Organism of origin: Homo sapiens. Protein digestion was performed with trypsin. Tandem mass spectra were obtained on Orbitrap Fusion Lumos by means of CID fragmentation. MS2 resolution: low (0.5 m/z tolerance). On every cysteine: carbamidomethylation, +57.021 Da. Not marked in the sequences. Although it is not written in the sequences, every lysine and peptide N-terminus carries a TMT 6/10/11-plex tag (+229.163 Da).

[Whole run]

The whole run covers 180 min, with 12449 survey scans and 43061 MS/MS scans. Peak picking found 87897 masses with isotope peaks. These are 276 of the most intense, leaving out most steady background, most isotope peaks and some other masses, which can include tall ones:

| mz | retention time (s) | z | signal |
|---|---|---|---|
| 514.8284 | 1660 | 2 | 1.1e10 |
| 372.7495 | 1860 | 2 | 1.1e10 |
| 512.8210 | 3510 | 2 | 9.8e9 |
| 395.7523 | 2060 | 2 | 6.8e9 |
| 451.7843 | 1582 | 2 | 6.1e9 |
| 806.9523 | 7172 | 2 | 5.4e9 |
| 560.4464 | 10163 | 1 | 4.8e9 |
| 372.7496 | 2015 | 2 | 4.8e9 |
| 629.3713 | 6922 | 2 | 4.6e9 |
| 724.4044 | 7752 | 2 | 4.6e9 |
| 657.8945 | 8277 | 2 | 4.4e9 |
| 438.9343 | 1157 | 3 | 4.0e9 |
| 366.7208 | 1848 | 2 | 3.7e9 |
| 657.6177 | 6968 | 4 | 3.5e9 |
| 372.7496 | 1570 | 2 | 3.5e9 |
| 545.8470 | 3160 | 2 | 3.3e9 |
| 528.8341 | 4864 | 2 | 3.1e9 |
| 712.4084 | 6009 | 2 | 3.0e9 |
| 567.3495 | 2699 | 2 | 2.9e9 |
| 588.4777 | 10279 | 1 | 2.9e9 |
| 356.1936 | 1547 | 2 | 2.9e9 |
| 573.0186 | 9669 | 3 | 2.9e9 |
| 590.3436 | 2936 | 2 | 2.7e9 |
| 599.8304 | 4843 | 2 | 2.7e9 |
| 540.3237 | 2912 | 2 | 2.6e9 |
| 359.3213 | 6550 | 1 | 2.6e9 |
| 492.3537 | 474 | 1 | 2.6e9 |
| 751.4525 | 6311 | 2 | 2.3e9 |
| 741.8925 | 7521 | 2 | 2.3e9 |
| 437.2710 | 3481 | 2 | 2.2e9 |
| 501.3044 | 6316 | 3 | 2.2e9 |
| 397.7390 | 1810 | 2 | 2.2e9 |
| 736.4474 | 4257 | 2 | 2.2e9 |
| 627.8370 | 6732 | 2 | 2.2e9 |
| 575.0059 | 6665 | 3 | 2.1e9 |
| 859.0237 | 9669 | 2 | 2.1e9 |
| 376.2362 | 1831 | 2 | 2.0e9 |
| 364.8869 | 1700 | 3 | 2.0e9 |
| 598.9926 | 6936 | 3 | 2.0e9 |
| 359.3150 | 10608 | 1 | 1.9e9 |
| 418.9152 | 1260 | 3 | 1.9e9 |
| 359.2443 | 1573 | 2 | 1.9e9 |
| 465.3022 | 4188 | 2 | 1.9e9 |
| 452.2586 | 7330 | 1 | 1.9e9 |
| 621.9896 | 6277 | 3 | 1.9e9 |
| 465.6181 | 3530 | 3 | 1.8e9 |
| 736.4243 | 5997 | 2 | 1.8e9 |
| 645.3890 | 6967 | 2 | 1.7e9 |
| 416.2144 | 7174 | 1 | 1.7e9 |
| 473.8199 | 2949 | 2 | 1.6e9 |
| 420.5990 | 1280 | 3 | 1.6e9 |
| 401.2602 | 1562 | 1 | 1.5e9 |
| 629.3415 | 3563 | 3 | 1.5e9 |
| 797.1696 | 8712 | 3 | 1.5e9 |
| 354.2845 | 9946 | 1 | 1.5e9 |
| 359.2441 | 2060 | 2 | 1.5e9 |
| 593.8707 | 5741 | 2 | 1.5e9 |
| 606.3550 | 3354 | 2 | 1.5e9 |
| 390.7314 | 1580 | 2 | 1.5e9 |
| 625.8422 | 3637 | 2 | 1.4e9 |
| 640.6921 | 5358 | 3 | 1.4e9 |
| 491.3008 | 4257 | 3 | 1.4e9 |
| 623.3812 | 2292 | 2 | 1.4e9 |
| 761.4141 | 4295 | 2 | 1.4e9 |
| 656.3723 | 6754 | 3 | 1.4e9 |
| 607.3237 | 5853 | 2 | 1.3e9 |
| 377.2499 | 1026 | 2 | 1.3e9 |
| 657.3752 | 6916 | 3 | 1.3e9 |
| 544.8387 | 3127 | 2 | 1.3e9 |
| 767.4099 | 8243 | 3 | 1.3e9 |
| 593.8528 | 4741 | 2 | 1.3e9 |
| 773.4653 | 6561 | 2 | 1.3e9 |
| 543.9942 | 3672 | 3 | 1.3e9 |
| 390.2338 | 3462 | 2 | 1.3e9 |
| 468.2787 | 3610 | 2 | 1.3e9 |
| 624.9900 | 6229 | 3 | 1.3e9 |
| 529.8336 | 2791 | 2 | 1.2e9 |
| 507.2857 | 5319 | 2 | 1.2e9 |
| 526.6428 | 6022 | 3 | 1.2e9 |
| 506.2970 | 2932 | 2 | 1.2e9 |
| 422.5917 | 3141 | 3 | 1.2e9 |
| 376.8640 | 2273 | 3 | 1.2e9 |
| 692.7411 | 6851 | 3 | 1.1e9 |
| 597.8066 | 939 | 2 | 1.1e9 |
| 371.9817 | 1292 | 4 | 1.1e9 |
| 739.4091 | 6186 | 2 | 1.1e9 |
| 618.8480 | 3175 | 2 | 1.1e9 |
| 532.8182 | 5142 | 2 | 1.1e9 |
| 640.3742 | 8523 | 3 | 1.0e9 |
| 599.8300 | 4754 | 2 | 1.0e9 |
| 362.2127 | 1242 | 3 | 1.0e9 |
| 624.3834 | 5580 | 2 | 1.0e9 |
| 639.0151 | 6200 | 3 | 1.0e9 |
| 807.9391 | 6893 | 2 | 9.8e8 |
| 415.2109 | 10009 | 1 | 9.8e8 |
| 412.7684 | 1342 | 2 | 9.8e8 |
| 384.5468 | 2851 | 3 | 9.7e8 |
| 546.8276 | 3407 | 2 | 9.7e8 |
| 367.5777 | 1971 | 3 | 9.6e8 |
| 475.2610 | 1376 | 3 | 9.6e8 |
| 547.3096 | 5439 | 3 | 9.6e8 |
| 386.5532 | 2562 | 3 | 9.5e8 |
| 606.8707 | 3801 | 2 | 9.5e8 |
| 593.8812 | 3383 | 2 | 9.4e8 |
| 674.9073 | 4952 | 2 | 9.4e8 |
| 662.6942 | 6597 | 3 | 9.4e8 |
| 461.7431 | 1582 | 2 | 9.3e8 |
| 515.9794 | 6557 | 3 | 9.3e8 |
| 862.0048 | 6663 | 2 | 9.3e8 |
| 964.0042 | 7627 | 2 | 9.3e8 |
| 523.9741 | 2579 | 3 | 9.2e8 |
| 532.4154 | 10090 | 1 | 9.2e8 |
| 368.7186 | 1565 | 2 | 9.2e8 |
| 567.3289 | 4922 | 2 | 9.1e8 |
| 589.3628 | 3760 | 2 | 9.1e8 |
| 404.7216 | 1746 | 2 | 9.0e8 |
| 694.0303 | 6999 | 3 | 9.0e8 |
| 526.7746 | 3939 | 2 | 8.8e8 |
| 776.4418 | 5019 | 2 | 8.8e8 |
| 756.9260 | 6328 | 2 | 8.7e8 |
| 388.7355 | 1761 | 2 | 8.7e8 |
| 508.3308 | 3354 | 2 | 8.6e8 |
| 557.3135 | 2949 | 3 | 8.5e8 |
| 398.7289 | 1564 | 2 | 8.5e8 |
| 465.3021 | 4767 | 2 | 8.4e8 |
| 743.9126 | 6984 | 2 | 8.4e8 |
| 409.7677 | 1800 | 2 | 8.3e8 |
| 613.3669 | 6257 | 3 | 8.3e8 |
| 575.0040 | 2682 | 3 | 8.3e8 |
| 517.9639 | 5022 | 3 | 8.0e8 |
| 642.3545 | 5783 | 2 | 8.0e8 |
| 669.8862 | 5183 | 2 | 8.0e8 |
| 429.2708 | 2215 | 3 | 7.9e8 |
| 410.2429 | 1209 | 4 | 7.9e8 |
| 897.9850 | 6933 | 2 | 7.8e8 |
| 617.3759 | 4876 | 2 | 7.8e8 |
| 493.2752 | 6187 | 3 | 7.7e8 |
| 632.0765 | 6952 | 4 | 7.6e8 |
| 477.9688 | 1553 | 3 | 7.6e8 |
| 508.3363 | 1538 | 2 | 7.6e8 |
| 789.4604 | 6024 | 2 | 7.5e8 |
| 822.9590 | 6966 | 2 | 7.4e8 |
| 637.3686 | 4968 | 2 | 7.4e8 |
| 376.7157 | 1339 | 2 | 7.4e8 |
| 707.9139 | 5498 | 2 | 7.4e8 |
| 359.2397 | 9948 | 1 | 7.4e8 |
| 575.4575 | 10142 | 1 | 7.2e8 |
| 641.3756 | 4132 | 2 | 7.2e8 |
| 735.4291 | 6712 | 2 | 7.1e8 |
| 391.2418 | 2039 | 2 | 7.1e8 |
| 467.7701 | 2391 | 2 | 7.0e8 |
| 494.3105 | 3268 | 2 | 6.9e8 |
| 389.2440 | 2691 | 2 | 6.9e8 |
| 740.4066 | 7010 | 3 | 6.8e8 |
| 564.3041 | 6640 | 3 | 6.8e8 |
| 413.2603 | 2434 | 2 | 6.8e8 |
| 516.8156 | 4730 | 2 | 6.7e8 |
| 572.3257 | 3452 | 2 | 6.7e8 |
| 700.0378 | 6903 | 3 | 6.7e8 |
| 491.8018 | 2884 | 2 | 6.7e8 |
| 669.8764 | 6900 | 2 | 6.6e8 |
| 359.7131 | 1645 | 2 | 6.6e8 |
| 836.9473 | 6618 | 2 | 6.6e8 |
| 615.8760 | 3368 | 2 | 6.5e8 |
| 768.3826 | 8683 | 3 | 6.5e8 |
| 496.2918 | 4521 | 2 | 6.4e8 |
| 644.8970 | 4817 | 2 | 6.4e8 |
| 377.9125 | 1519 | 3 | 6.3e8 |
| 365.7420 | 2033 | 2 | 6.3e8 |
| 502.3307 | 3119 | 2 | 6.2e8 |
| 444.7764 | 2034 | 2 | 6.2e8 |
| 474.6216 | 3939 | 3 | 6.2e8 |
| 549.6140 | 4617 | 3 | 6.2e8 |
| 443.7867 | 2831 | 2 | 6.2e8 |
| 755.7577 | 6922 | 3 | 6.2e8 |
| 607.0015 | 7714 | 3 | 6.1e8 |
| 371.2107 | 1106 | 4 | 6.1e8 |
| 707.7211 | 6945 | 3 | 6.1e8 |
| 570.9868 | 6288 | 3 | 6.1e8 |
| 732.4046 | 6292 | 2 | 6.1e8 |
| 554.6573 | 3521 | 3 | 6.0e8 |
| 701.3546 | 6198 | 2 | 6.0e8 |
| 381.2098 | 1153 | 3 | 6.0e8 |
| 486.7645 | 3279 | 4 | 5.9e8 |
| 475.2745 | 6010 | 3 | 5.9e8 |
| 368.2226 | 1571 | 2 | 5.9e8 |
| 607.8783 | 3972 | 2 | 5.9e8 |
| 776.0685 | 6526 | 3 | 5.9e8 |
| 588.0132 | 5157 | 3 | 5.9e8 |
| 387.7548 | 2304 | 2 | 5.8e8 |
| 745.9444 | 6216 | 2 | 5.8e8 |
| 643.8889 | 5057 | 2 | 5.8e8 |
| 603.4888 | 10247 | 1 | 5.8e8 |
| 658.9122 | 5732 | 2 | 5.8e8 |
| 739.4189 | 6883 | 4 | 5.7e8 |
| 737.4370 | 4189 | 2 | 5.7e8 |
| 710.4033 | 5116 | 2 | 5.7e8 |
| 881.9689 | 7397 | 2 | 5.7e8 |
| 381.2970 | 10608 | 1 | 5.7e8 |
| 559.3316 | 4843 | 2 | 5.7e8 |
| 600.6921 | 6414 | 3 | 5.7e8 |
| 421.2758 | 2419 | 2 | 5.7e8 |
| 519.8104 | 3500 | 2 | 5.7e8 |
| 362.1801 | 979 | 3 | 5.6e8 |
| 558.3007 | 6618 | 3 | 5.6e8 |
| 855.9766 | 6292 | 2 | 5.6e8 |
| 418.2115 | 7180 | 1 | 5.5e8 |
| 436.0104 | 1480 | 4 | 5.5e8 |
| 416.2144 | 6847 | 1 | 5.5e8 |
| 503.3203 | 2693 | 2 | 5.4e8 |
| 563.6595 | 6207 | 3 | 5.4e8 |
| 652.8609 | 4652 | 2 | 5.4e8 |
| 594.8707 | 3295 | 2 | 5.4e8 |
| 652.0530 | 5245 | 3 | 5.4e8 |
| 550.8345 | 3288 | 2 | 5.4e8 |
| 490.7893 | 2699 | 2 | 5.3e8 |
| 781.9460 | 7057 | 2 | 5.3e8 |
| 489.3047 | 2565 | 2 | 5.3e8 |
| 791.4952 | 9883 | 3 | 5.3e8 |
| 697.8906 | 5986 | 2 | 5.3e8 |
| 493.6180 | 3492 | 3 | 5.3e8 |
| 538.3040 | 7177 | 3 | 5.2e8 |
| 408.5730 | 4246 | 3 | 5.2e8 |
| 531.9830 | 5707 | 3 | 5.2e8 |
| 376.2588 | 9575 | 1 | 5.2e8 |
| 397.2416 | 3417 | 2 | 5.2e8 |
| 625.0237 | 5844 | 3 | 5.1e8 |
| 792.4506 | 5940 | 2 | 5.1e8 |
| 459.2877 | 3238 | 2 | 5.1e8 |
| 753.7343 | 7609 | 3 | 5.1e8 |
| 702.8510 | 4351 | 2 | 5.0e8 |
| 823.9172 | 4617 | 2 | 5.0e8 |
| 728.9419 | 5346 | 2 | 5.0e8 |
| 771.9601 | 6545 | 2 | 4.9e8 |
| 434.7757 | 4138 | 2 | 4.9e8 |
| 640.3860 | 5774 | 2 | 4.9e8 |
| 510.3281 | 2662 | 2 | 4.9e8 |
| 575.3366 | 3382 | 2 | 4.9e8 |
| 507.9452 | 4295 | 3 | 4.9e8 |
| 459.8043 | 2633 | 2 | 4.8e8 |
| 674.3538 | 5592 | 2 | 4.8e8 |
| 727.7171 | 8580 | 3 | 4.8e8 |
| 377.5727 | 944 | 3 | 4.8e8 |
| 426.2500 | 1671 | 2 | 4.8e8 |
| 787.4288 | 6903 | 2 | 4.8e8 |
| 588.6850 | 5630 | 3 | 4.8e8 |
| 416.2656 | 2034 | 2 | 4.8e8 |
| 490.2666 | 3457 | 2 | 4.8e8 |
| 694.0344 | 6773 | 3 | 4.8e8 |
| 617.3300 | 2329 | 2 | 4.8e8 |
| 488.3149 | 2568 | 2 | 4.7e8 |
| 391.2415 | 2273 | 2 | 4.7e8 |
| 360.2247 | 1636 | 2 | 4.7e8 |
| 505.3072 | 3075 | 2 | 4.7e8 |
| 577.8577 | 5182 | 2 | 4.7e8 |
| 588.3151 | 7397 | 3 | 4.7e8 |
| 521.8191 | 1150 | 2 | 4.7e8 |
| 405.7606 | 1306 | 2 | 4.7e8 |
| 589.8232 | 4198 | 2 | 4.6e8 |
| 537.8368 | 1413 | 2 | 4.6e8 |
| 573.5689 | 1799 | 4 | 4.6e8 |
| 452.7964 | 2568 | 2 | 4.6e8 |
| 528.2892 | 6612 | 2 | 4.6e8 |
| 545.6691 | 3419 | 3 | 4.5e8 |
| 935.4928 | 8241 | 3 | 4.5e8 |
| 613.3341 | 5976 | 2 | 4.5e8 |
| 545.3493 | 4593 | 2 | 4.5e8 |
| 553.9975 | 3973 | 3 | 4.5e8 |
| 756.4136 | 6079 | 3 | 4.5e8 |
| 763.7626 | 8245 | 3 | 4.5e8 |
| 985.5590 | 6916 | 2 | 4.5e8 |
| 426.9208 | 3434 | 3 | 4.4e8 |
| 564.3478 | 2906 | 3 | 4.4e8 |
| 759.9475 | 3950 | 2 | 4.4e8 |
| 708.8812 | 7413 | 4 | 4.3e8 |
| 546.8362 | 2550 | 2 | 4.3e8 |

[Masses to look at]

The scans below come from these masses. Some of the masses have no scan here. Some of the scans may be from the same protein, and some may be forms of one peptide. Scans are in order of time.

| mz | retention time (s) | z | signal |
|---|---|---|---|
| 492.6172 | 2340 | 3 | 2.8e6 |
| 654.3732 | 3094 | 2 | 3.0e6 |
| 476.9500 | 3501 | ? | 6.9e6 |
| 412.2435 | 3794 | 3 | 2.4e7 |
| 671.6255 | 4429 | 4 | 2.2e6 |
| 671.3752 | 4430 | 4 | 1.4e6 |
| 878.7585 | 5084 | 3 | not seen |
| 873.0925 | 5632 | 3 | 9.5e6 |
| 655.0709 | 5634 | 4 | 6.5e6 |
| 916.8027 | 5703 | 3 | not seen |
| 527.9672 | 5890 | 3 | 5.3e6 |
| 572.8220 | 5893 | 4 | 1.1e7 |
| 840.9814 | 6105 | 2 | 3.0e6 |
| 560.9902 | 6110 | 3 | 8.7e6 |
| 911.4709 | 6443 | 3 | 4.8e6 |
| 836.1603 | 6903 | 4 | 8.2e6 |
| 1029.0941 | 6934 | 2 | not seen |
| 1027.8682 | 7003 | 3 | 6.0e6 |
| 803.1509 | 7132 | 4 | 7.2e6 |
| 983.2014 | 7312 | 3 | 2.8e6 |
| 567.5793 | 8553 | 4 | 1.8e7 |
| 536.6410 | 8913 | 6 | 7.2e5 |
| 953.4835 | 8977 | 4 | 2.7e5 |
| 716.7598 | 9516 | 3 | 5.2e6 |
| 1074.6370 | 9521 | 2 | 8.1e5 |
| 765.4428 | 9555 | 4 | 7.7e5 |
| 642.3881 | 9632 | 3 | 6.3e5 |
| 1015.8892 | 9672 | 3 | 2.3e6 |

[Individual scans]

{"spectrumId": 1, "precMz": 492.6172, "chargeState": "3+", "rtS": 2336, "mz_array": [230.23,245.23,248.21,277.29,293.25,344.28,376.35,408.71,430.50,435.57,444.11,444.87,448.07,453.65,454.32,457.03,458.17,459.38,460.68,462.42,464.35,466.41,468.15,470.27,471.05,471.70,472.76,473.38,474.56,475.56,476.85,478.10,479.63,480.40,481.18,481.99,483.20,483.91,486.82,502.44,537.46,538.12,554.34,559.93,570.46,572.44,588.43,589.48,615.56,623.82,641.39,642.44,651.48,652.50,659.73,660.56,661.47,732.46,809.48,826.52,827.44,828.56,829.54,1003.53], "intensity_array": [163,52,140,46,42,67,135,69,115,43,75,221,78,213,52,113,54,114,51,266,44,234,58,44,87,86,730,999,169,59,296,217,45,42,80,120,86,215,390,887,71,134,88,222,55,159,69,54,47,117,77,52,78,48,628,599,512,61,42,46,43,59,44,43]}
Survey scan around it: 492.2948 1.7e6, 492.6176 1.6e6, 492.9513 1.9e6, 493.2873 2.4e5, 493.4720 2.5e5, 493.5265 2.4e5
Top candidate: QTLCRDPK
Confidence in the match: highly likely, 95%
Competing matches: none close
Protein: BTB/POZ domain-containing protein KCTD5 (KCTD5, Q9NXV2)
Interpreted peaks: 376.35 (y1), 473.38 (y2), 588.43 (y3), 559.93 (y7^2), 459.38 (b2), 230.23 (b2^2), 572.44 (b3), 732.46 (b4), 444.87 (b5^2), 1003.53 (b6), 502.44 (b6^2), 570.46 (y3-18), 554.34 (b3-18), 486.82 (p-18^3), 474.56 (y2 13C)

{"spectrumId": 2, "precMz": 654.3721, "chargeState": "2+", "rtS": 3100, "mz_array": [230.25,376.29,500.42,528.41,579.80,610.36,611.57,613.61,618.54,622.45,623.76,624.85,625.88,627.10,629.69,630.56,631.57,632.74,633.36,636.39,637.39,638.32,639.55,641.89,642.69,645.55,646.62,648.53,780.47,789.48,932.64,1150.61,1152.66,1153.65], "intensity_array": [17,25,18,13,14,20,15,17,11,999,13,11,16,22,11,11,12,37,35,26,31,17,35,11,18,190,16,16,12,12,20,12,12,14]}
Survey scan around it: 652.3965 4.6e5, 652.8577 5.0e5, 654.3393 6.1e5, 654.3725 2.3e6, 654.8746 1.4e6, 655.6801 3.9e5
Top candidate: AQVM[Oxidation]QEK
Confidence in the match: highly likely, 90%
Competing matches: none close
Protein: Coiled-coil domain-containing protein 127 (CCDC127, Q96BQ5)
Interpreted peaks: 376.29 (y1), 633.36 (y3), 932.64 (b6), 645.55 (p-18^2)

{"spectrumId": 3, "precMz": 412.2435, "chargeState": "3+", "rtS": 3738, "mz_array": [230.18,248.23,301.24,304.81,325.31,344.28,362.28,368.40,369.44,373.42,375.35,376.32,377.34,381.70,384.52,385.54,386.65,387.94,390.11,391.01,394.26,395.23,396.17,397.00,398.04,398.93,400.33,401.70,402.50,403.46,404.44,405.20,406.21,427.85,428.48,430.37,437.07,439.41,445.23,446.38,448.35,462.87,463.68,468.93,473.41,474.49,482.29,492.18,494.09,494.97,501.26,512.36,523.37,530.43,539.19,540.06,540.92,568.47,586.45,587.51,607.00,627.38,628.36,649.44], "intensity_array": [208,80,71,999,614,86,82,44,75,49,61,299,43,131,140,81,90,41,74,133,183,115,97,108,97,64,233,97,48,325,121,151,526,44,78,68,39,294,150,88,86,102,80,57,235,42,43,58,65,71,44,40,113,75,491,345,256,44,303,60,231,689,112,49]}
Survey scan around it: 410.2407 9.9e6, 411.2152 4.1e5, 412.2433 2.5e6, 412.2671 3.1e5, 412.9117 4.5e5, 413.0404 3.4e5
Top candidate: NPADLPK + a sodium ion in place of a proton (+21.982 Da) (site open)
Confidence in the match: about even, 40%
Competing matches: none close
Protein: Elongation factor 2 (EEF2, P13639), if the peptide is right
Interpreted peaks: 376.32 (y1), 473.41 (y2), 586.45 (y3), 362.28 (y4^2), 344.28 (b1), 512.36 (b3), 649.44 (b4), 325.31 (b4^2), 381.70 (b5^2), 406.21 (p-18^3), 377.34 (y1 13C), 474.49 (y2 13C), 587.51 (y3 13C)

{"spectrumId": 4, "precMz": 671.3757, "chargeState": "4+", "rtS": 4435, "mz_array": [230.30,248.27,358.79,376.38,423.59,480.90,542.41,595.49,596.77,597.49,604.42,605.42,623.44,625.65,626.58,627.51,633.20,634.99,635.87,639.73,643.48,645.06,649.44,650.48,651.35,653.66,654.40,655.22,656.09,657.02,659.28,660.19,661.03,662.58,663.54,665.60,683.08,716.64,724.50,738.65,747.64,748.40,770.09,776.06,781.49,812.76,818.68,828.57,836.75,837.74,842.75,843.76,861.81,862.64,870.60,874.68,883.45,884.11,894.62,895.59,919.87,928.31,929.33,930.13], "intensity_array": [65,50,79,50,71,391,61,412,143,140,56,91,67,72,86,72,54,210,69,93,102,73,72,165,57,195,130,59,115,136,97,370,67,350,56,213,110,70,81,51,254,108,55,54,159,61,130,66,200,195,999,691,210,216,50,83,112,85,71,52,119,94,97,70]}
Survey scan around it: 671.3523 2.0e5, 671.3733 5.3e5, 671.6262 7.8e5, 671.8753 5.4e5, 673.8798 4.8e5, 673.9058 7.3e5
Top candidate: KEEDNDEIKIGTSCK
Confidence in the match: almost certain, 99%
Competing matches: none close
Protein: Cysteine and histidine-rich domain-containing protein 1 (CHORDC1, Q9UHD1)
Interpreted peaks: 376.38 (y1), 623.44 (y3), 724.50 (y4), 781.49 (y5), 894.62 (y6), 626.58 (y7^2), 683.08 (y8^2), 747.64 (y9^2), 919.87 (y12^2), 358.79 (b2^2), 480.90 (b4^2), 595.49 (b6^2), 660.19 (b7^2), 634.99 (b10^3), 605.42 (y3-18), 828.57 (b3-17), 895.59 (y6 13C)

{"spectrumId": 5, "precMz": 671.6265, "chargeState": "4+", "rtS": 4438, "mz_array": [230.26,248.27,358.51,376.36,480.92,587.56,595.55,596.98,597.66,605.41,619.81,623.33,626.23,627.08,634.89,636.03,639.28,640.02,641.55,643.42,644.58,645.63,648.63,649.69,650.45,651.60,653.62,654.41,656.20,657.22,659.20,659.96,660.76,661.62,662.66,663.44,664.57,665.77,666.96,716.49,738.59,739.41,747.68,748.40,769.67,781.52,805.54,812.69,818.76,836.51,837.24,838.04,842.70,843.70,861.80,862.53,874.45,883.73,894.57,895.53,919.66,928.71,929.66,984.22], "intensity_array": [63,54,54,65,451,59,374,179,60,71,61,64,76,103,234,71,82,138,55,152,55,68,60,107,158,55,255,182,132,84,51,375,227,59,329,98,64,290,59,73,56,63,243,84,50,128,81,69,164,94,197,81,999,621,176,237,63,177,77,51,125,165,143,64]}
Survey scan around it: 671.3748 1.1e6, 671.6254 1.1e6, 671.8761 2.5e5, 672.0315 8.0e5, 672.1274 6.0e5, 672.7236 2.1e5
Top candidate: KEEDNDEIKIGTSCK isolated at M+1
Confidence in the match: almost certain, 98%
Competing matches: none close
Protein: Cysteine and histidine-rich domain-containing protein 1 (CHORDC1, Q9UHD1)
Interpreted peaks: 376.36 (y1), 623.33 (y3), 781.52 (y5), 894.57 (y6), 747.68 (y9^2), 861.80 (y11^2), 919.66 (y12^2), 984.22 (y13^2), 587.56 (b1), 480.92 (b4^2), 595.55 (b6^2), 659.96 (b7^2), 634.89 (b10^3), 605.41 (y3-18), 895.53 (y6 13C)

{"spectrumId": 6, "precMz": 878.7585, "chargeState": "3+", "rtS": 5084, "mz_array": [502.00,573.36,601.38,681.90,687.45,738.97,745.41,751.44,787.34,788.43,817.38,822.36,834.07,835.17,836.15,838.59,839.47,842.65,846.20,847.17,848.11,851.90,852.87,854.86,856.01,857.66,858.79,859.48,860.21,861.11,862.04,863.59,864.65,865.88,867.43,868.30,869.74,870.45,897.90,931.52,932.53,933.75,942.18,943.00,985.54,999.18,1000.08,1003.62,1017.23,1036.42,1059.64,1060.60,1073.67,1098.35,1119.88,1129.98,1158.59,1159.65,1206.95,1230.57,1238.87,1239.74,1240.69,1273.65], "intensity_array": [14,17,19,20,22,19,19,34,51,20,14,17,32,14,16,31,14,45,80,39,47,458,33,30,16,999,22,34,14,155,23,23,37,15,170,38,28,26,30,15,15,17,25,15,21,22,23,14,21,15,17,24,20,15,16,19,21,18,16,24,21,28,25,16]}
Top candidate: LEESGWQVNNNMNHNM[Oxidation]NK isolated at M+1
Confidence in the match: more likely than not, 70%
Competing matches: LEESGWQVNNNMN[Deamidated]HNM[Oxidation]NK - less likely, 15%; LEESGWQVNN[Deamidated]NMNHNM[Oxidation]NK - less likely, 5%
The 1 Da shift has two readings: isotope or deamidation.
Protein: Disks large-associated protein 5 (DLGAP5, Q15398)
Interpreted peaks for the first candidate: 751.44 (y4), 851.90 (y12^2), 1017.23 (y15^2), 1158.59 (b8), 942.18 (b14^2), 999.18 (b15^2), 870.45 (y5-18), 985.54 (y6-17), 1230.57 (y8-17), 1159.65 (b8 13C)

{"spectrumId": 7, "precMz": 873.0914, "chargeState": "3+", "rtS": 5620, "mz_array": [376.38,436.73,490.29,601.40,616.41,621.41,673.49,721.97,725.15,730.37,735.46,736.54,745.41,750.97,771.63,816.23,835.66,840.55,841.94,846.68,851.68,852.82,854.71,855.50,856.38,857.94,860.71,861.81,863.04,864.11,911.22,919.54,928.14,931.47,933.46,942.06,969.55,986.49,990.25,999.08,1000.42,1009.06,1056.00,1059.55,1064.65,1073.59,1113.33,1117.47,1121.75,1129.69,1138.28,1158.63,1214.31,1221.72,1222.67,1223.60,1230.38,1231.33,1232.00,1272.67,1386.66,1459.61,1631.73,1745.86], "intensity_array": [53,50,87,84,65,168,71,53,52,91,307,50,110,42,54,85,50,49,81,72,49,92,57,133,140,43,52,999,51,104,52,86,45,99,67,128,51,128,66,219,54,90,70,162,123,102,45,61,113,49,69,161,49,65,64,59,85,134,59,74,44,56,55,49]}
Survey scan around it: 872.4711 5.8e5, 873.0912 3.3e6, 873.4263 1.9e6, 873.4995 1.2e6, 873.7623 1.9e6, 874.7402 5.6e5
Top candidate: LEESGWQVNNNMNHNMNK
Confidence in the match: almost certain, 99%
Competing matches: none close
Protein: Disks large-associated protein 5 (DLGAP5, Q15398)
Interpreted peaks: 376.38 (y1), 490.29 (y2), 621.41 (y3), 735.46 (y4), 436.73 (y5^2), 986.49 (y6), 1117.47 (y7), 616.41 (y8^2), 673.49 (y9^2), 1459.61 (y10), 730.37 (y10^2), 1009.06 (y15^2), 1073.59 (y16^2), 1138.28 (y17^2), 601.40 (b3), 745.41 (b5), 931.47 (b6), 1059.55 (b7), 1158.63 (b8), 1272.67 (b9), 1386.66 (b10), 750.97 (b11^2), 1631.73 (b12), 816.23 (b12^2), 1745.86 (b13), 942.06 (b14^2), 999.08 (b15^2), 1121.75 (b17^2), 855.50 (y5-17), 969.55 (y6-17), 1064.65 (b16^2 or y16-18^2), 736.54 (y4 13C)

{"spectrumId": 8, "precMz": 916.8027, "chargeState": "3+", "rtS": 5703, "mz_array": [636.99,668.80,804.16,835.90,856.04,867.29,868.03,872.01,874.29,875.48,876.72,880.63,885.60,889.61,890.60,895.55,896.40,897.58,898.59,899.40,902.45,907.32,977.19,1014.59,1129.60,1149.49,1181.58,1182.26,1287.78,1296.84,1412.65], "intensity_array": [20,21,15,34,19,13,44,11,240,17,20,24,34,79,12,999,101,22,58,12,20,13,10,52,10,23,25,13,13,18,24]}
Top candidate: EGM[Oxidation]LM[Oxidation]GVKPGEDASGPAEDLVR
Confidence in the match: highly likely, 90%
Competing matches: none close
Protein: Rab11 family-interacting protein 1 (RAB11FIP1, Q6WKZ4)
Interpreted peaks: 1014.59 (y10), 1129.60 (y11), 1412.65 (y14), 885.60 (y15^2), 880.63 (b6), 668.80 (b8^2), 868.03 (b12^2), 1181.58 (b19^2), 876.72 (y15-18^2)

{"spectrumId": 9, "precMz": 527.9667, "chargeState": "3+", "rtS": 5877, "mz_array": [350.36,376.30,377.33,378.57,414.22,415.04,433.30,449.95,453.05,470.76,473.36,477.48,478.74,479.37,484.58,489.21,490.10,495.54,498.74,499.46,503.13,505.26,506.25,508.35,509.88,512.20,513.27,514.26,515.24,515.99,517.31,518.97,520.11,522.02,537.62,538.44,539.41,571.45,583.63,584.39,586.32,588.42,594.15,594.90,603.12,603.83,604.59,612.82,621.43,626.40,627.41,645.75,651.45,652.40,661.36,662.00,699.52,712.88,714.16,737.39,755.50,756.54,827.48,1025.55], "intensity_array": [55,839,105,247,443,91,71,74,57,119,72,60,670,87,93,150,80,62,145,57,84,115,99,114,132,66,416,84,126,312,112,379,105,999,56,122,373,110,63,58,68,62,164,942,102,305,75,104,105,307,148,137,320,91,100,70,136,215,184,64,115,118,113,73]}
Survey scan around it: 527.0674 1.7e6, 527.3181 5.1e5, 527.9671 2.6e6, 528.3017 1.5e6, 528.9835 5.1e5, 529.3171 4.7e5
Top candidate: DLIQGAESYK
Confidence in the match: almost certain, 99%
Competing matches: none close
Protein: GRIP and coiled-coil domain-containing protein 2 (GCC2, Q8IWJ2)
Interpreted peaks: 376.30 (y1), 539.41 (y2), 626.40 (y3), 755.50 (y4), 571.45 (b3), 699.52 (b4), 756.54 (b5), 827.48 (b6), 478.74 (b7^2), 603.83 (b9^2), 737.39 (y4-18), 433.30 (y6-18^2), 1025.55 (b8-18), 513.27 (b8-18^2), 594.90 (b9-18^2), 378.57 (y4^2 or b5^2), 414.22 (b6^2 or y5^2), 522.02 (p-18^3), 377.33 (y1 13C), 627.41 (y3 13C)

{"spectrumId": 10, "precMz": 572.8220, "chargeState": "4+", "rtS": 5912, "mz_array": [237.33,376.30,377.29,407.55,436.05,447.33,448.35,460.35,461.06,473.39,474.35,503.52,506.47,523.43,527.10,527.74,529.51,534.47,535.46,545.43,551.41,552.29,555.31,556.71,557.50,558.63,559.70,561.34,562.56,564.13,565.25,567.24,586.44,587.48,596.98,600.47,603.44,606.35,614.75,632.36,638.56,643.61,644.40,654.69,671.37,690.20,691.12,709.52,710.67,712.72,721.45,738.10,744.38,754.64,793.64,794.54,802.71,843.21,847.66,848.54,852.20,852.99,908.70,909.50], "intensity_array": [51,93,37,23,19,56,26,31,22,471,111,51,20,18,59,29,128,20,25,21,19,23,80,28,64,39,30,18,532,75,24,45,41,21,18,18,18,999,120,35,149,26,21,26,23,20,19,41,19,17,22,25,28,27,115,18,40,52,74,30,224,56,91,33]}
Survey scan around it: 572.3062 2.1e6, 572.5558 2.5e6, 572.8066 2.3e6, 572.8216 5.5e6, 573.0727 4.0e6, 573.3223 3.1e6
Top candidate: IRQEECAETAVSVIPK
Confidence in the match: more likely than not, 70%
Competing matches: none close
Protein: Disks large-associated protein 5 (DLGAP5, Q15398), if the peptide is right
Interpreted peaks: 376.30 (y1), 473.39 (y2), 586.44 (y3), 709.52 (b10^2), 852.20 (b13^2), 908.70 (b14^2), 793.64 (b12-18^2), 614.75 (b8-18^2 or b8-17^2), 474.35 (y2 13C)

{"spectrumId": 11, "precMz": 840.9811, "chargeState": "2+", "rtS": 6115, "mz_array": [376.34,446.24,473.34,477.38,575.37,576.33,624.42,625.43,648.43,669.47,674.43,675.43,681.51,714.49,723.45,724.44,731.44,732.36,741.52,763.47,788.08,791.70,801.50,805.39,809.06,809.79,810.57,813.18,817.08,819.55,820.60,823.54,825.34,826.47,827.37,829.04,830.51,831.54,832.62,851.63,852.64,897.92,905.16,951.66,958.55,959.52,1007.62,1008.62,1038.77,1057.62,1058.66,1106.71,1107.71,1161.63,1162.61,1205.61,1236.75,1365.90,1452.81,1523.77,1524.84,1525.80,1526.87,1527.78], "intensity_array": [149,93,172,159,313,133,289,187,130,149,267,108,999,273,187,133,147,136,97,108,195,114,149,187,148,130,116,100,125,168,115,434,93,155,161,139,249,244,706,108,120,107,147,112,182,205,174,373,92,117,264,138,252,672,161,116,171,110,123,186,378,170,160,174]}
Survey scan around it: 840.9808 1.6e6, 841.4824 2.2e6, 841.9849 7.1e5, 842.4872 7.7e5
Top candidate: SEEVGVQVFTK
Confidence in the match: almost certain, 99%
Competing matches: none close
Protein: Transforming growth factor-beta receptor-associated protein 1 (TGFBRAP1, Q8WUH2)
Interpreted peaks: 376.34 (y1), 477.38 (y2), 624.42 (y3), 723.45 (y4), 851.63 (y5), 1007.62 (y7), 1106.71 (y8), 446.24 (b2), 575.37 (b3), 674.43 (b4), 731.44 (b5), 830.51 (b6), 958.55 (b7), 1057.62 (b8), 576.33 (b3 13C), 675.43 (b4 13C)

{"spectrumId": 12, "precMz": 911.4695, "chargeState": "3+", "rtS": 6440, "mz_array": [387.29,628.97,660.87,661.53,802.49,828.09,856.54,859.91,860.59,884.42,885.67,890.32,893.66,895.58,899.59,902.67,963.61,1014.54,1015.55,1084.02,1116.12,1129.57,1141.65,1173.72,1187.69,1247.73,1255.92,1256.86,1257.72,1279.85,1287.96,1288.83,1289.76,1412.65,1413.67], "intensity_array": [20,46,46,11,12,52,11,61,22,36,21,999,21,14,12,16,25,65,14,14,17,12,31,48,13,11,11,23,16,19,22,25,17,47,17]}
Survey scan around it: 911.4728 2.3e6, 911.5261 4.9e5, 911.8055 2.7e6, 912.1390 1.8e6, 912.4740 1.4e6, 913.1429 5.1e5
Compared with scan 8, the neutral mass is about 16.00 Da lighter. The peaks in common include scan 8's y10, y11 and y14. Shifted by that mass, divided by the ion's charge: that scan's b8^2 to 660.87, b12^2 to 859.91, b19^2 to 1173.72.
Top candidate: EGMLM[Oxidation]GVKPGEDASGPAEDLVR
Confidence in the match: about even, 55%
Competing matches: EGM[Oxidation]LMGVKPGEDASGPAEDLVR - about even, 45%
The fragments leave the site open.
Protein: Rab11 family-interacting protein 1 (RAB11FIP1, Q6WKZ4)
Interpreted peaks for the first candidate: 1014.54 (y10), 1129.57 (y11), 1412.65 (y14), 660.87 (b8^2), 859.91 (b12^2), 1173.72 (b19^2), 1015.55 (y10 13C), 1413.67 (y14 13C)

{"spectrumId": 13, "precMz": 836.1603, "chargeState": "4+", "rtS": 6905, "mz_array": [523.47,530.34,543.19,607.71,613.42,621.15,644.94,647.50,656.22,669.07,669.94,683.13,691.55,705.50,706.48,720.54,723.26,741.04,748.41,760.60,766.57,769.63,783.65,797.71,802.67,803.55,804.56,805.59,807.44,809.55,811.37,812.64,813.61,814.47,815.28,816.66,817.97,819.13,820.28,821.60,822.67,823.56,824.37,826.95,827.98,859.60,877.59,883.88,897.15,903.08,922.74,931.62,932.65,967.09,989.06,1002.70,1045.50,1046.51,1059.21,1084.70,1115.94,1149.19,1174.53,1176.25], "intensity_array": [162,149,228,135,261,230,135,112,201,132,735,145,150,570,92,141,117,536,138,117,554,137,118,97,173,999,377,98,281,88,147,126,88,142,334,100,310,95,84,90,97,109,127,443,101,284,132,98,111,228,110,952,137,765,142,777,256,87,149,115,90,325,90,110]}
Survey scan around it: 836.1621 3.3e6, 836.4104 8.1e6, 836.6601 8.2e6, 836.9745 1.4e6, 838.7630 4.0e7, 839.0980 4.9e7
Top candidate: HLFSS[Phospho]TENLAAGSWKEPAEGGGLSSDR
Confidence in the match: about even, 45%
Competing matches: HLFS[Phospho]STENLAAGSWKEPAEGGGLSSDR - about even, 40%; HLFSST[Phospho]ENLAAGSWKEPAEGGGLSSDR - less likely, 5%
The fragments leave the site open.
Protein: Rab11 family-interacting protein 1 (RAB11FIP1, Q6WKZ4)
Interpreted peaks for the first candidate: 748.41 (y8), 877.59 (y9), 1045.50 (y11), 1174.53 (y12), 766.57 (y13^2), 859.60 (y14^2), 903.08 (y15^2), 931.62 (y16^2), 967.09 (y17^2), 1002.70 (y18^2), 1059.21 (y19^2), 613.42 (b8^2), 669.94 (b9^2), 705.50 (b10^2), 741.04 (b11^2), 769.63 (b12^2), 1084.70 (b15^2), 1149.19 (b16^2), 720.54 (b12-98^2), 1046.51 (y11 13C)

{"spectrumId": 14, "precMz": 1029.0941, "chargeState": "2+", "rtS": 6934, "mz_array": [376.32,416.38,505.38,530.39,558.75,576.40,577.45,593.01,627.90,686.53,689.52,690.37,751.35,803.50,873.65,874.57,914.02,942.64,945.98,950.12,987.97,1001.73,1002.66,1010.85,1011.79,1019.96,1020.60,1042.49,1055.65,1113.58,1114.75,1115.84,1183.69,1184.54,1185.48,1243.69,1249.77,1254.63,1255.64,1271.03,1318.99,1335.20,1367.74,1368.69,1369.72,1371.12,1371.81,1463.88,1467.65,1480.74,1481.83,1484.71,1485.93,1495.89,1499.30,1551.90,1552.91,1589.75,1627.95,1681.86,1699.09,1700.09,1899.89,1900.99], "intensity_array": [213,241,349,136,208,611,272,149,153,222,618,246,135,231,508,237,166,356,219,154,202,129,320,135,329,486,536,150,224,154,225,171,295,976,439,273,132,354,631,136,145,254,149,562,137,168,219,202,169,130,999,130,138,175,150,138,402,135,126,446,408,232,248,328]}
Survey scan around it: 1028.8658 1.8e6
Top candidate: EAQQQQLQALIAEK isolated at M+1
Confidence in the match: more likely than not, 75%
Competing matches: EAQQQQLQ[Deamidated]ALIAEK - less likely, 25%
The 1 Da shift has two readings: isotope or deamidation.
Protein: Intraflagellar transport protein 20 homolog (IFT20, Q8IY31)
Interpreted peaks for the first candidate: 376.32 (y1), 505.38 (y2), 576.40 (y3), 689.52 (y4), 873.65 (y6), 1001.73 (y7), 1114.75 (y8), 942.64 (b6), 1055.65 (b7), 1183.69 (b8), 1254.63 (b9), 1367.74 (b10), 1480.74 (b11), 1551.90 (b12), 1463.88 (b11-17), 530.39 (a3), 1019.96 (p-18^2), 577.45 (y3 13C), 690.37 (y4 13C), 874.57 (y6 13C), 1115.84 (y8 13C)

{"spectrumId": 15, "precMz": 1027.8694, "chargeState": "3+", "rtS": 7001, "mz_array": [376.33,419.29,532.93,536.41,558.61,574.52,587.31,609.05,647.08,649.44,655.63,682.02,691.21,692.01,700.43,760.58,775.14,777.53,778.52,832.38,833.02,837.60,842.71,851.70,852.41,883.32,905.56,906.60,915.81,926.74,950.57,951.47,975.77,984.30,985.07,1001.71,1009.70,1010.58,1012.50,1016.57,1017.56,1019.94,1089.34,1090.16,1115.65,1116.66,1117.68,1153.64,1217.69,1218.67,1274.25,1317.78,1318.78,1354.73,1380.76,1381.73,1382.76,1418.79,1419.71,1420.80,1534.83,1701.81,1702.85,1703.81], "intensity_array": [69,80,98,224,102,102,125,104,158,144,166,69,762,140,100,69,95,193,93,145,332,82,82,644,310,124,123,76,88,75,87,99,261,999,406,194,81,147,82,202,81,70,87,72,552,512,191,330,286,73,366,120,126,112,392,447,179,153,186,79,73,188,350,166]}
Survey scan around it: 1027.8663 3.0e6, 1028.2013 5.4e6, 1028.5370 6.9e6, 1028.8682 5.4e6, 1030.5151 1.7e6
Top candidate: DIIEHLNTSGAPADTSDPLQQICK
Confidence in the match: almost certain, 99%
Competing matches: none close
Protein: Nuclear pore glycoprotein p62 (NUP62, P37198)
Interpreted peaks: 376.33 (y1), 536.41 (y2), 649.44 (y3), 777.53 (y4), 905.56 (y5), 1115.65 (y7), 558.61 (y7^2), 1317.78 (y9), 1418.79 (y10), 1701.81 (y13), 851.70 (y13^2), 915.81 (y15^2), 1009.70 (y17^2), 700.43 (b4), 837.60 (b5), 419.29 (b5^2), 950.57 (b6), 532.93 (b7^2), 655.63 (b10^2), 1380.76 (b11), 691.21 (b11^2), 775.14 (b13^2), 832.38 (b14^2), 883.32 (b15^2), 926.74 (b16^2), 984.30 (b17^2), 1089.34 (b19^2), 760.58 (y4-17), 682.02 (b11-18^2), 778.52 (y4 13C)

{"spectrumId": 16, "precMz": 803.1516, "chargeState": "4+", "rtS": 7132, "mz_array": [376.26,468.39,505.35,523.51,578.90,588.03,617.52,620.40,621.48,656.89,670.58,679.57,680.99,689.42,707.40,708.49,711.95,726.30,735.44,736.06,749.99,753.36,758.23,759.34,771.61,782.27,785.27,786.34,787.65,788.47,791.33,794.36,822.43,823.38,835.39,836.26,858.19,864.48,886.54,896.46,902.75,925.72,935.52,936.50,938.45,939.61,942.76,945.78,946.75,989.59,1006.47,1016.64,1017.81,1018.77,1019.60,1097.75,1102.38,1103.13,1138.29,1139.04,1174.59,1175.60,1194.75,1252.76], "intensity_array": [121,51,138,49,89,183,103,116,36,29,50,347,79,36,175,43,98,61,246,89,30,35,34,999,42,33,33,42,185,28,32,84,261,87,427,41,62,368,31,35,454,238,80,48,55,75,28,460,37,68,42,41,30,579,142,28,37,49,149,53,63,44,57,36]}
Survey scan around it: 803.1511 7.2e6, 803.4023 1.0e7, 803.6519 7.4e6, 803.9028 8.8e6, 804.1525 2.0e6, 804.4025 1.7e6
Top candidate: HCEALKDFCTEWPAALDSDEK
Confidence in the match: almost certain, 99%
Competing matches: none close
Protein: Small ribosomal subunit protein mS35 (MRPS35, P82673)
Interpreted peaks: 376.26 (y1), 505.35 (y2), 620.40 (y3), 707.40 (y4), 822.43 (y5), 935.52 (y6), 468.39 (y6^2), 1006.47 (y7), 1174.59 (y9), 588.03 (y9^2), 680.99 (y10^2), 656.89 (b7^2), 925.72 (b11^2), 617.52 (b11^3), 1018.77 (b12^2), 679.57 (b12^3), 711.95 (b13^3), 735.44 (b14^3), 1138.29 (b15^2), 759.34 (b15^3), 1194.75 (b16^2), 835.39 (b17^3), 864.48 (b18^3), 902.75 (b19^3), 945.78 (b20^3), 689.42 (y4-18), 621.48 (y3 13C), 708.49 (y4 13C), 823.38 (y5 13C), 936.50 (y6 13C), 1175.60 (y9 13C)

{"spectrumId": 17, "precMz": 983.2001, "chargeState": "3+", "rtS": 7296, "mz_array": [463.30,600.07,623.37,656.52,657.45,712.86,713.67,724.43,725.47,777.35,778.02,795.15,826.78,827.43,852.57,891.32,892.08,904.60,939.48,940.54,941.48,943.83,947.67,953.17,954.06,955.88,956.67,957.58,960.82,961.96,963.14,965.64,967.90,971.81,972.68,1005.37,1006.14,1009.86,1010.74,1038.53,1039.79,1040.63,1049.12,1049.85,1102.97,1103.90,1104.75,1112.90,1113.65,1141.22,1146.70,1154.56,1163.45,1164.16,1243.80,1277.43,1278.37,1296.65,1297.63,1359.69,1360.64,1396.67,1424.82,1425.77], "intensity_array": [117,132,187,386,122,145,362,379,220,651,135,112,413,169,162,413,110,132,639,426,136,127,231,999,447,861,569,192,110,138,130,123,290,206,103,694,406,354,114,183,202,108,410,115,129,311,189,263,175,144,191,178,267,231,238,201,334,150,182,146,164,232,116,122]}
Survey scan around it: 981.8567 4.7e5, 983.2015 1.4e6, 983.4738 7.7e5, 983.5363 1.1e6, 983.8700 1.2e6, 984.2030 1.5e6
Top candidate: TRLENQNLLIQVEEVSQTCSK
Confidence in the match: almost certain, 99%
Competing matches: none close
Protein: GRIP and coiled-coil domain-containing protein 2 (GCC2, Q8IWJ2)
Interpreted peaks: 463.30 (y2), 623.37 (y3), 724.43 (y4), 852.57 (y5), 939.48 (y6), 1038.53 (y7), 1296.65 (y9), 600.07 (b8^2), 656.52 (b9^2), 1424.82 (b10), 712.86 (b10^2), 777.35 (b11^2), 826.78 (b12^2), 891.32 (b13^2), 955.88 (b14^2), 1005.37 (b15^2), 1112.90 (b17^2), 1163.45 (b18^2), 1039.79 (b16-18^2), 725.47 (y4 13C), 940.54 (y6 13C), 1425.77 (b10 13C)

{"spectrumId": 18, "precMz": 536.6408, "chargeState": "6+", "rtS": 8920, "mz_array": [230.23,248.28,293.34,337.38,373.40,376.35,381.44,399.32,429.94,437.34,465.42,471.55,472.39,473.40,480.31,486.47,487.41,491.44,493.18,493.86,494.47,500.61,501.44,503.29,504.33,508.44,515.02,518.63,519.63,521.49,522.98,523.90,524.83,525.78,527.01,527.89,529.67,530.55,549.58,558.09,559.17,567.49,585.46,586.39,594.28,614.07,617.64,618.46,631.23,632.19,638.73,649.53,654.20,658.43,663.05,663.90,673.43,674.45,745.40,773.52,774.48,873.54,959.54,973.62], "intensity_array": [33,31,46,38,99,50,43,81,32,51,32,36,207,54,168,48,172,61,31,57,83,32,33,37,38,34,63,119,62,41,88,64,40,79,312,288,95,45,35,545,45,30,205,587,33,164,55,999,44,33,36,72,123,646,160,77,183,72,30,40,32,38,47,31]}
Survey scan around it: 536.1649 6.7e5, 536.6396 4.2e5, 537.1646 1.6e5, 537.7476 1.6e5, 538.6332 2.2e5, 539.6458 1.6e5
Top candidate: unassigned

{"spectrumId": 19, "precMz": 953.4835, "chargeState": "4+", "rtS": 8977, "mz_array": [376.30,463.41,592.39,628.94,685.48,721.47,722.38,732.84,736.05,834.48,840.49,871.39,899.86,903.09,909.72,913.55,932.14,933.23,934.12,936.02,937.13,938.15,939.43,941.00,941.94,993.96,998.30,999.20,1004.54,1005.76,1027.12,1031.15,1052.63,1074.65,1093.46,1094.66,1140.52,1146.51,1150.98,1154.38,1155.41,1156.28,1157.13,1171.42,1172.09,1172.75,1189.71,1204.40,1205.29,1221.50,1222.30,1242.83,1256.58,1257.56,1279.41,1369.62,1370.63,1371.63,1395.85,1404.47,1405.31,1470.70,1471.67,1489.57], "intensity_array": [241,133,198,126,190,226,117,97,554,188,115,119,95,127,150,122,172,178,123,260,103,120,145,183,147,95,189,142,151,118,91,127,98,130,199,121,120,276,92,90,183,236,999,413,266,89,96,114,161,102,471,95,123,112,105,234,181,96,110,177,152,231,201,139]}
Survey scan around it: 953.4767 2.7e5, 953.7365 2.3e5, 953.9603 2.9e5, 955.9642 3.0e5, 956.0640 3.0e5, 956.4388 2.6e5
Top candidate: MNEDTGTDYITPWQLSQVVDGGGIGIIEESK
Confidence in the match: highly likely, 90%
Competing matches: none close
Protein: Prostaglandin reductase 2 (PTGR2, Q8N8N7)
Interpreted peaks: 376.30 (y1), 463.41 (y2), 592.39 (y3), 721.47 (y4), 834.48 (y5), 1004.54 (y7), 1171.42 (y20^2), 1093.46 (b8), 1256.58 (b9), 1369.62 (b10), 1470.70 (b11), 736.05 (b11^2), 998.30 (b15^2), 1155.41 (b18^2), 1404.47 (b24^2), 1489.57 (b26^2), 722.38 (y4 13C), 1257.56 (b9 13C), 1370.63 (b10 13C), 1471.67 (b11 13C)

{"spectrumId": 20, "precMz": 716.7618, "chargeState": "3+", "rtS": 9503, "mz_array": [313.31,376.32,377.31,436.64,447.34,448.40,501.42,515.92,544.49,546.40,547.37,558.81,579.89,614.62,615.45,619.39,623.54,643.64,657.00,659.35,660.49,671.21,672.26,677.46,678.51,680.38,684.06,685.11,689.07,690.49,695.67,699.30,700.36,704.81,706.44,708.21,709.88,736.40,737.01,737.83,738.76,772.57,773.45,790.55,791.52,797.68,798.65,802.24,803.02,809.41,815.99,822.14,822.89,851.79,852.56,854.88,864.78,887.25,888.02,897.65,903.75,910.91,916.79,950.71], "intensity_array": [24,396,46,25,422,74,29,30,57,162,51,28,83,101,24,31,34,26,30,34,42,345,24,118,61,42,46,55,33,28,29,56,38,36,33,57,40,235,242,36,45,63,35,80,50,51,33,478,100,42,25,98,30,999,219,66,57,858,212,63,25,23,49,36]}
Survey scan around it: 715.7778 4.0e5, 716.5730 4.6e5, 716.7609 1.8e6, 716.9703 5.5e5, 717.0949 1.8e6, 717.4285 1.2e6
Top candidate: FMPAGLIAGASLLMVAK
Confidence in the match: almost certain, 99%
Competing matches: none close
Protein: Transmembrane protein 14C (TMEM14C, Q9P0S9)
Interpreted peaks: 376.32 (y1), 447.34 (y2), 546.40 (y3), 677.46 (y4), 790.55 (y5), 579.89 (b10^2), 736.40 (b13^2), 802.24 (b14^2), 851.79 (b15^2), 887.25 (b16^2), 614.62 (b11-18^2), 671.21 (b12-18^2), 448.40 (y2 13C), 547.37 (y3 13C), 678.51 (y4 13C), 791.52 (y5 13C)

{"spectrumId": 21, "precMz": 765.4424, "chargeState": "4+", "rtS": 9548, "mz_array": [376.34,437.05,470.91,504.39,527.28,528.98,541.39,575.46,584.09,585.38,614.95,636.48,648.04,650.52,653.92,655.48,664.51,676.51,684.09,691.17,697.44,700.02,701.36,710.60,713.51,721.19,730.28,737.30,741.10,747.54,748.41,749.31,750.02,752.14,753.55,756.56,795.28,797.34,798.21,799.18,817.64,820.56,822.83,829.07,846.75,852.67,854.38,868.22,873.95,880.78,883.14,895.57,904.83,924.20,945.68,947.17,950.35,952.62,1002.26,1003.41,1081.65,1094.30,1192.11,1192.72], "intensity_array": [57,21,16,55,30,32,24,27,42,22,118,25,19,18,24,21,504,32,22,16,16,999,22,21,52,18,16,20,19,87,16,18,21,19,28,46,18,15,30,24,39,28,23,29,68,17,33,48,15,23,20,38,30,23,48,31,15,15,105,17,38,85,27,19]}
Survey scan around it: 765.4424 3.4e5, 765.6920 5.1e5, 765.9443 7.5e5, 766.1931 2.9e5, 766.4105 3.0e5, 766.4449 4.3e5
Top candidate: WLPAGDALLQMITIHLPSPVTAQK
Confidence in the match: almost certain, 99%
Competing matches: none close
Protein: Elongation factor 2 (EEF2, P13639)
Interpreted peaks: 376.34 (y1), 504.39 (y2), 575.46 (y3), 676.51 (y4), 817.64 (y13^2), 947.17 (y15^2), 820.56 (b13^2), 945.68 (b15^2), 1002.26 (b16^2), 1094.30 (b18^2)

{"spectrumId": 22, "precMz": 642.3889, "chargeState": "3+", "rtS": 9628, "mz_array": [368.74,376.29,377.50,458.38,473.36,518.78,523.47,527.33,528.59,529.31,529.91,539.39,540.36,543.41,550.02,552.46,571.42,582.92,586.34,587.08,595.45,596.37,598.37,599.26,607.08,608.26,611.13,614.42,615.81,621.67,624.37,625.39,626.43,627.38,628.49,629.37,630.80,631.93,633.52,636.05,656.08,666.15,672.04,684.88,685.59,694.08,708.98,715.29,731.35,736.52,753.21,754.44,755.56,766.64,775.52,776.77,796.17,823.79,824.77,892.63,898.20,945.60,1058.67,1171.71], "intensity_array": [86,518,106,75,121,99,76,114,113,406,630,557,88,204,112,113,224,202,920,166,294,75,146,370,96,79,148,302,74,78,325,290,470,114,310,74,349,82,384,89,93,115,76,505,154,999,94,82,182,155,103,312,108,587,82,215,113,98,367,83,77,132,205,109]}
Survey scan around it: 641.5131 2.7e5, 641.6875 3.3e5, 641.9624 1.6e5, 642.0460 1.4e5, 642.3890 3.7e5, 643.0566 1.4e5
Top candidate: LNLFLDLLQSYK
Confidence in the match: almost certain, 99%
Competing matches: none close
Protein: Sorting nexin-8 (SNX8, Q9Y5X2)
Interpreted peaks: 376.29 (y1), 539.39 (y2), 626.43 (y3), 754.44 (y4), 945.60 (b6), 473.36 (b6^2), 1058.67 (b7), 529.91 (b7^2), 1171.71 (b8), 586.34 (b8^2), 694.08 (b10^2), 775.52 (b11^2), 552.46 (b3-18), 684.88 (b10-18^2), 766.64 (b11-18^2), 540.36 (y2 13C), 627.38 (y3 13C), 755.56 (y4 13C)

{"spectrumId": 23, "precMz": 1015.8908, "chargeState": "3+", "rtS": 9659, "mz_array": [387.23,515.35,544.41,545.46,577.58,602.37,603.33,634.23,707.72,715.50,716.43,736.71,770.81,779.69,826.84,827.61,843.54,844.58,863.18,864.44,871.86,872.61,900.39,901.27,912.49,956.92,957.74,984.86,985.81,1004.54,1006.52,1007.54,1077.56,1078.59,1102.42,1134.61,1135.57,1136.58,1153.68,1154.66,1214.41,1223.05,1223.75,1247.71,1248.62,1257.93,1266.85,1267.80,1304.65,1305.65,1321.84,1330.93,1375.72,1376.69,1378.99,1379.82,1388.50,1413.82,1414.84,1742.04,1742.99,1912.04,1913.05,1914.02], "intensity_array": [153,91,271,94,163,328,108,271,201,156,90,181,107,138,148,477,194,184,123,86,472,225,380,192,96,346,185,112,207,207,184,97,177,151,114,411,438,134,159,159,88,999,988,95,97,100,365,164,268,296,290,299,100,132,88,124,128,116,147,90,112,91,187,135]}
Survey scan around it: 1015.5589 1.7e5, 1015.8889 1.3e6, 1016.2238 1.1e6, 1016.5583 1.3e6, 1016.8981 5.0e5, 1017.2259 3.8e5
Top candidate: AGSVPSLAAGLLFGSLAGLGAYQLSQDPR
Confidence in the match: almost certain, 99%
Competing matches: none close
Protein: Transmembrane protein 14C (TMEM14C, Q9P0S9)
Interpreted peaks: 387.23 (y3), 515.35 (y4), 602.37 (y5), 715.50 (y6), 843.54 (y7), 1006.52 (y8), 1077.56 (y9), 1134.61 (y10), 1247.71 (y11), 1304.65 (y12), 1375.72 (y13), 544.41 (b4), 912.49 (b8), 1153.68 (b11), 577.58 (b11^2), 1266.85 (b12), 1413.82 (b13), 1742.04 (b17), 871.86 (b17^2), 900.39 (b18^2), 1912.04 (b19), 956.92 (b19^2), 1102.42 (b22^2), 1223.05 (b24^2), 1378.99 (b27-18^2), 779.69 (b15^2 or y15-18^2), 545.46 (b4 13C), 603.33 (y5 13C), 716.43 (y6 13C), 1007.54 (y8 13C), 1078.59 (y9 13C), 1267.80 (b12 13C), 1742.99 (b17 13C)

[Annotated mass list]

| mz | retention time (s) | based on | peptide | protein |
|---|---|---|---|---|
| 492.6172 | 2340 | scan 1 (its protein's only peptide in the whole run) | QTLCRDPK | KCTD5 (rests on one peptide) |
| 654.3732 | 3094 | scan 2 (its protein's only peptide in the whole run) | AQVM[Oxidation]QEK | CCDC127 (rests on one peptide) |
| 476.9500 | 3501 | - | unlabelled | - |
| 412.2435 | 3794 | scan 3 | NPADLPK with a sodium ion in place of a proton (+21.982 Da) (unlocalised) (only a guess) | EEF2, if the peptide is right |
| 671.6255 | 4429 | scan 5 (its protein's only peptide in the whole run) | KEEDNDEIKIGTSCK isolated at M+1 | CHORDC1 (rests on one peptide) |
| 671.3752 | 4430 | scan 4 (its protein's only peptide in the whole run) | KEEDNDEIKIGTSCK | CHORDC1 (rests on one peptide) |
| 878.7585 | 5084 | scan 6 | LEESGWQVNNNMNHNM[Oxidation]NK isolated at M+1 (uncertain) | DLGAP5 |
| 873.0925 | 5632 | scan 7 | LEESGWQVNNNMNHNMNK | DLGAP5 |
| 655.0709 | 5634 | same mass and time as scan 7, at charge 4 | LEESGWQVNNNMNHNMNK | DLGAP5 |
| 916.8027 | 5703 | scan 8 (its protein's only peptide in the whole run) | EGM[Oxidation]LM[Oxidation]GVKPGEDASGPAEDLVR | RAB11FIP1 (rests on one peptide) |
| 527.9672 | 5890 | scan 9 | DLIQGAESYK | GCC2 |
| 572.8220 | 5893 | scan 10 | IRQEECAETAVSVIPK (uncertain) | DLGAP5, if the peptide is right |
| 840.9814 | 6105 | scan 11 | SEEVGVQVFTK | TGFBRAP1 |
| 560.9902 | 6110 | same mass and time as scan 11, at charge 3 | SEEVGVQVFTK | TGFBRAP1 |
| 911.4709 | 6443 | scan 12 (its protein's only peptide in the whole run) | EGMLM[Oxidation]GVKPGEDASGPAEDLVR (site uncertain) | RAB11FIP1 (rests on one peptide) |
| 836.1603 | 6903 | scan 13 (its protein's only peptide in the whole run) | HLFSS[Phospho]TENLAAGSWKEPAEGGGLSSDR (site uncertain) | RAB11FIP1 (rests on one peptide) |
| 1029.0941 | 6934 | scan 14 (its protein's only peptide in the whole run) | EAQQQQLQALIAEK isolated at M+1 (uncertain) | IFT20 (rests on one peptide) |
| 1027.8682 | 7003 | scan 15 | DIIEHLNTSGAPADTSDPLQQICK | NUP62 |
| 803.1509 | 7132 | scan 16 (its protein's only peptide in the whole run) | HCEALKDFCTEWPAALDSDEK | MRPS35 (rests on one peptide) |
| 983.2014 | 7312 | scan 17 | TRLENQNLLIQVEEVSQTCSK | GCC2 |
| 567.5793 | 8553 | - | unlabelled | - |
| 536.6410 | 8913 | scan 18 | unlabelled | - |
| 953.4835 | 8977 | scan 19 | MNEDTGTDYITPWQLSQVVDGGGIGIIEESK | PTGR2 |
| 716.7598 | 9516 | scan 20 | FMPAGLIAGASLLMVAK | TMEM14C |
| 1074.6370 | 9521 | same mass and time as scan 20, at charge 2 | FMPAGLIAGASLLMVAK | TMEM14C |
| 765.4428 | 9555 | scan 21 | WLPAGDALLQMITIHLPSPVTAQK | EEF2 |
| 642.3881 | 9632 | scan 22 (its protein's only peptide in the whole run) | LNLFLDLLQSYK | SNX8 (rests on one peptide) |
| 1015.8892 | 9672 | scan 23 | AGSVPSLAAGLLFGSLAGLGAYQLSQDPR | TMEM14C |

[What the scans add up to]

- Scans 8, 12 and 13: 2 peptides of Rab11 family-interacting protein 1 (RAB11FIP1, Q6WKZ4). These scans cover residues 353-379 and 464-485 of its 1283 residues.
- Scans 9 and 17: 2 peptides of GRIP and coiled-coil domain-containing protein 2 (GCC2, Q8IWJ2). These scans cover residues 871-891 and 1011-1020 of its 1684 residues.
- Scans 20 and 23: 2 peptides of Transmembrane protein 14C (TMEM14C, Q9P0S9). These scans cover residues 32-60 and 86-102 of its 112 residues.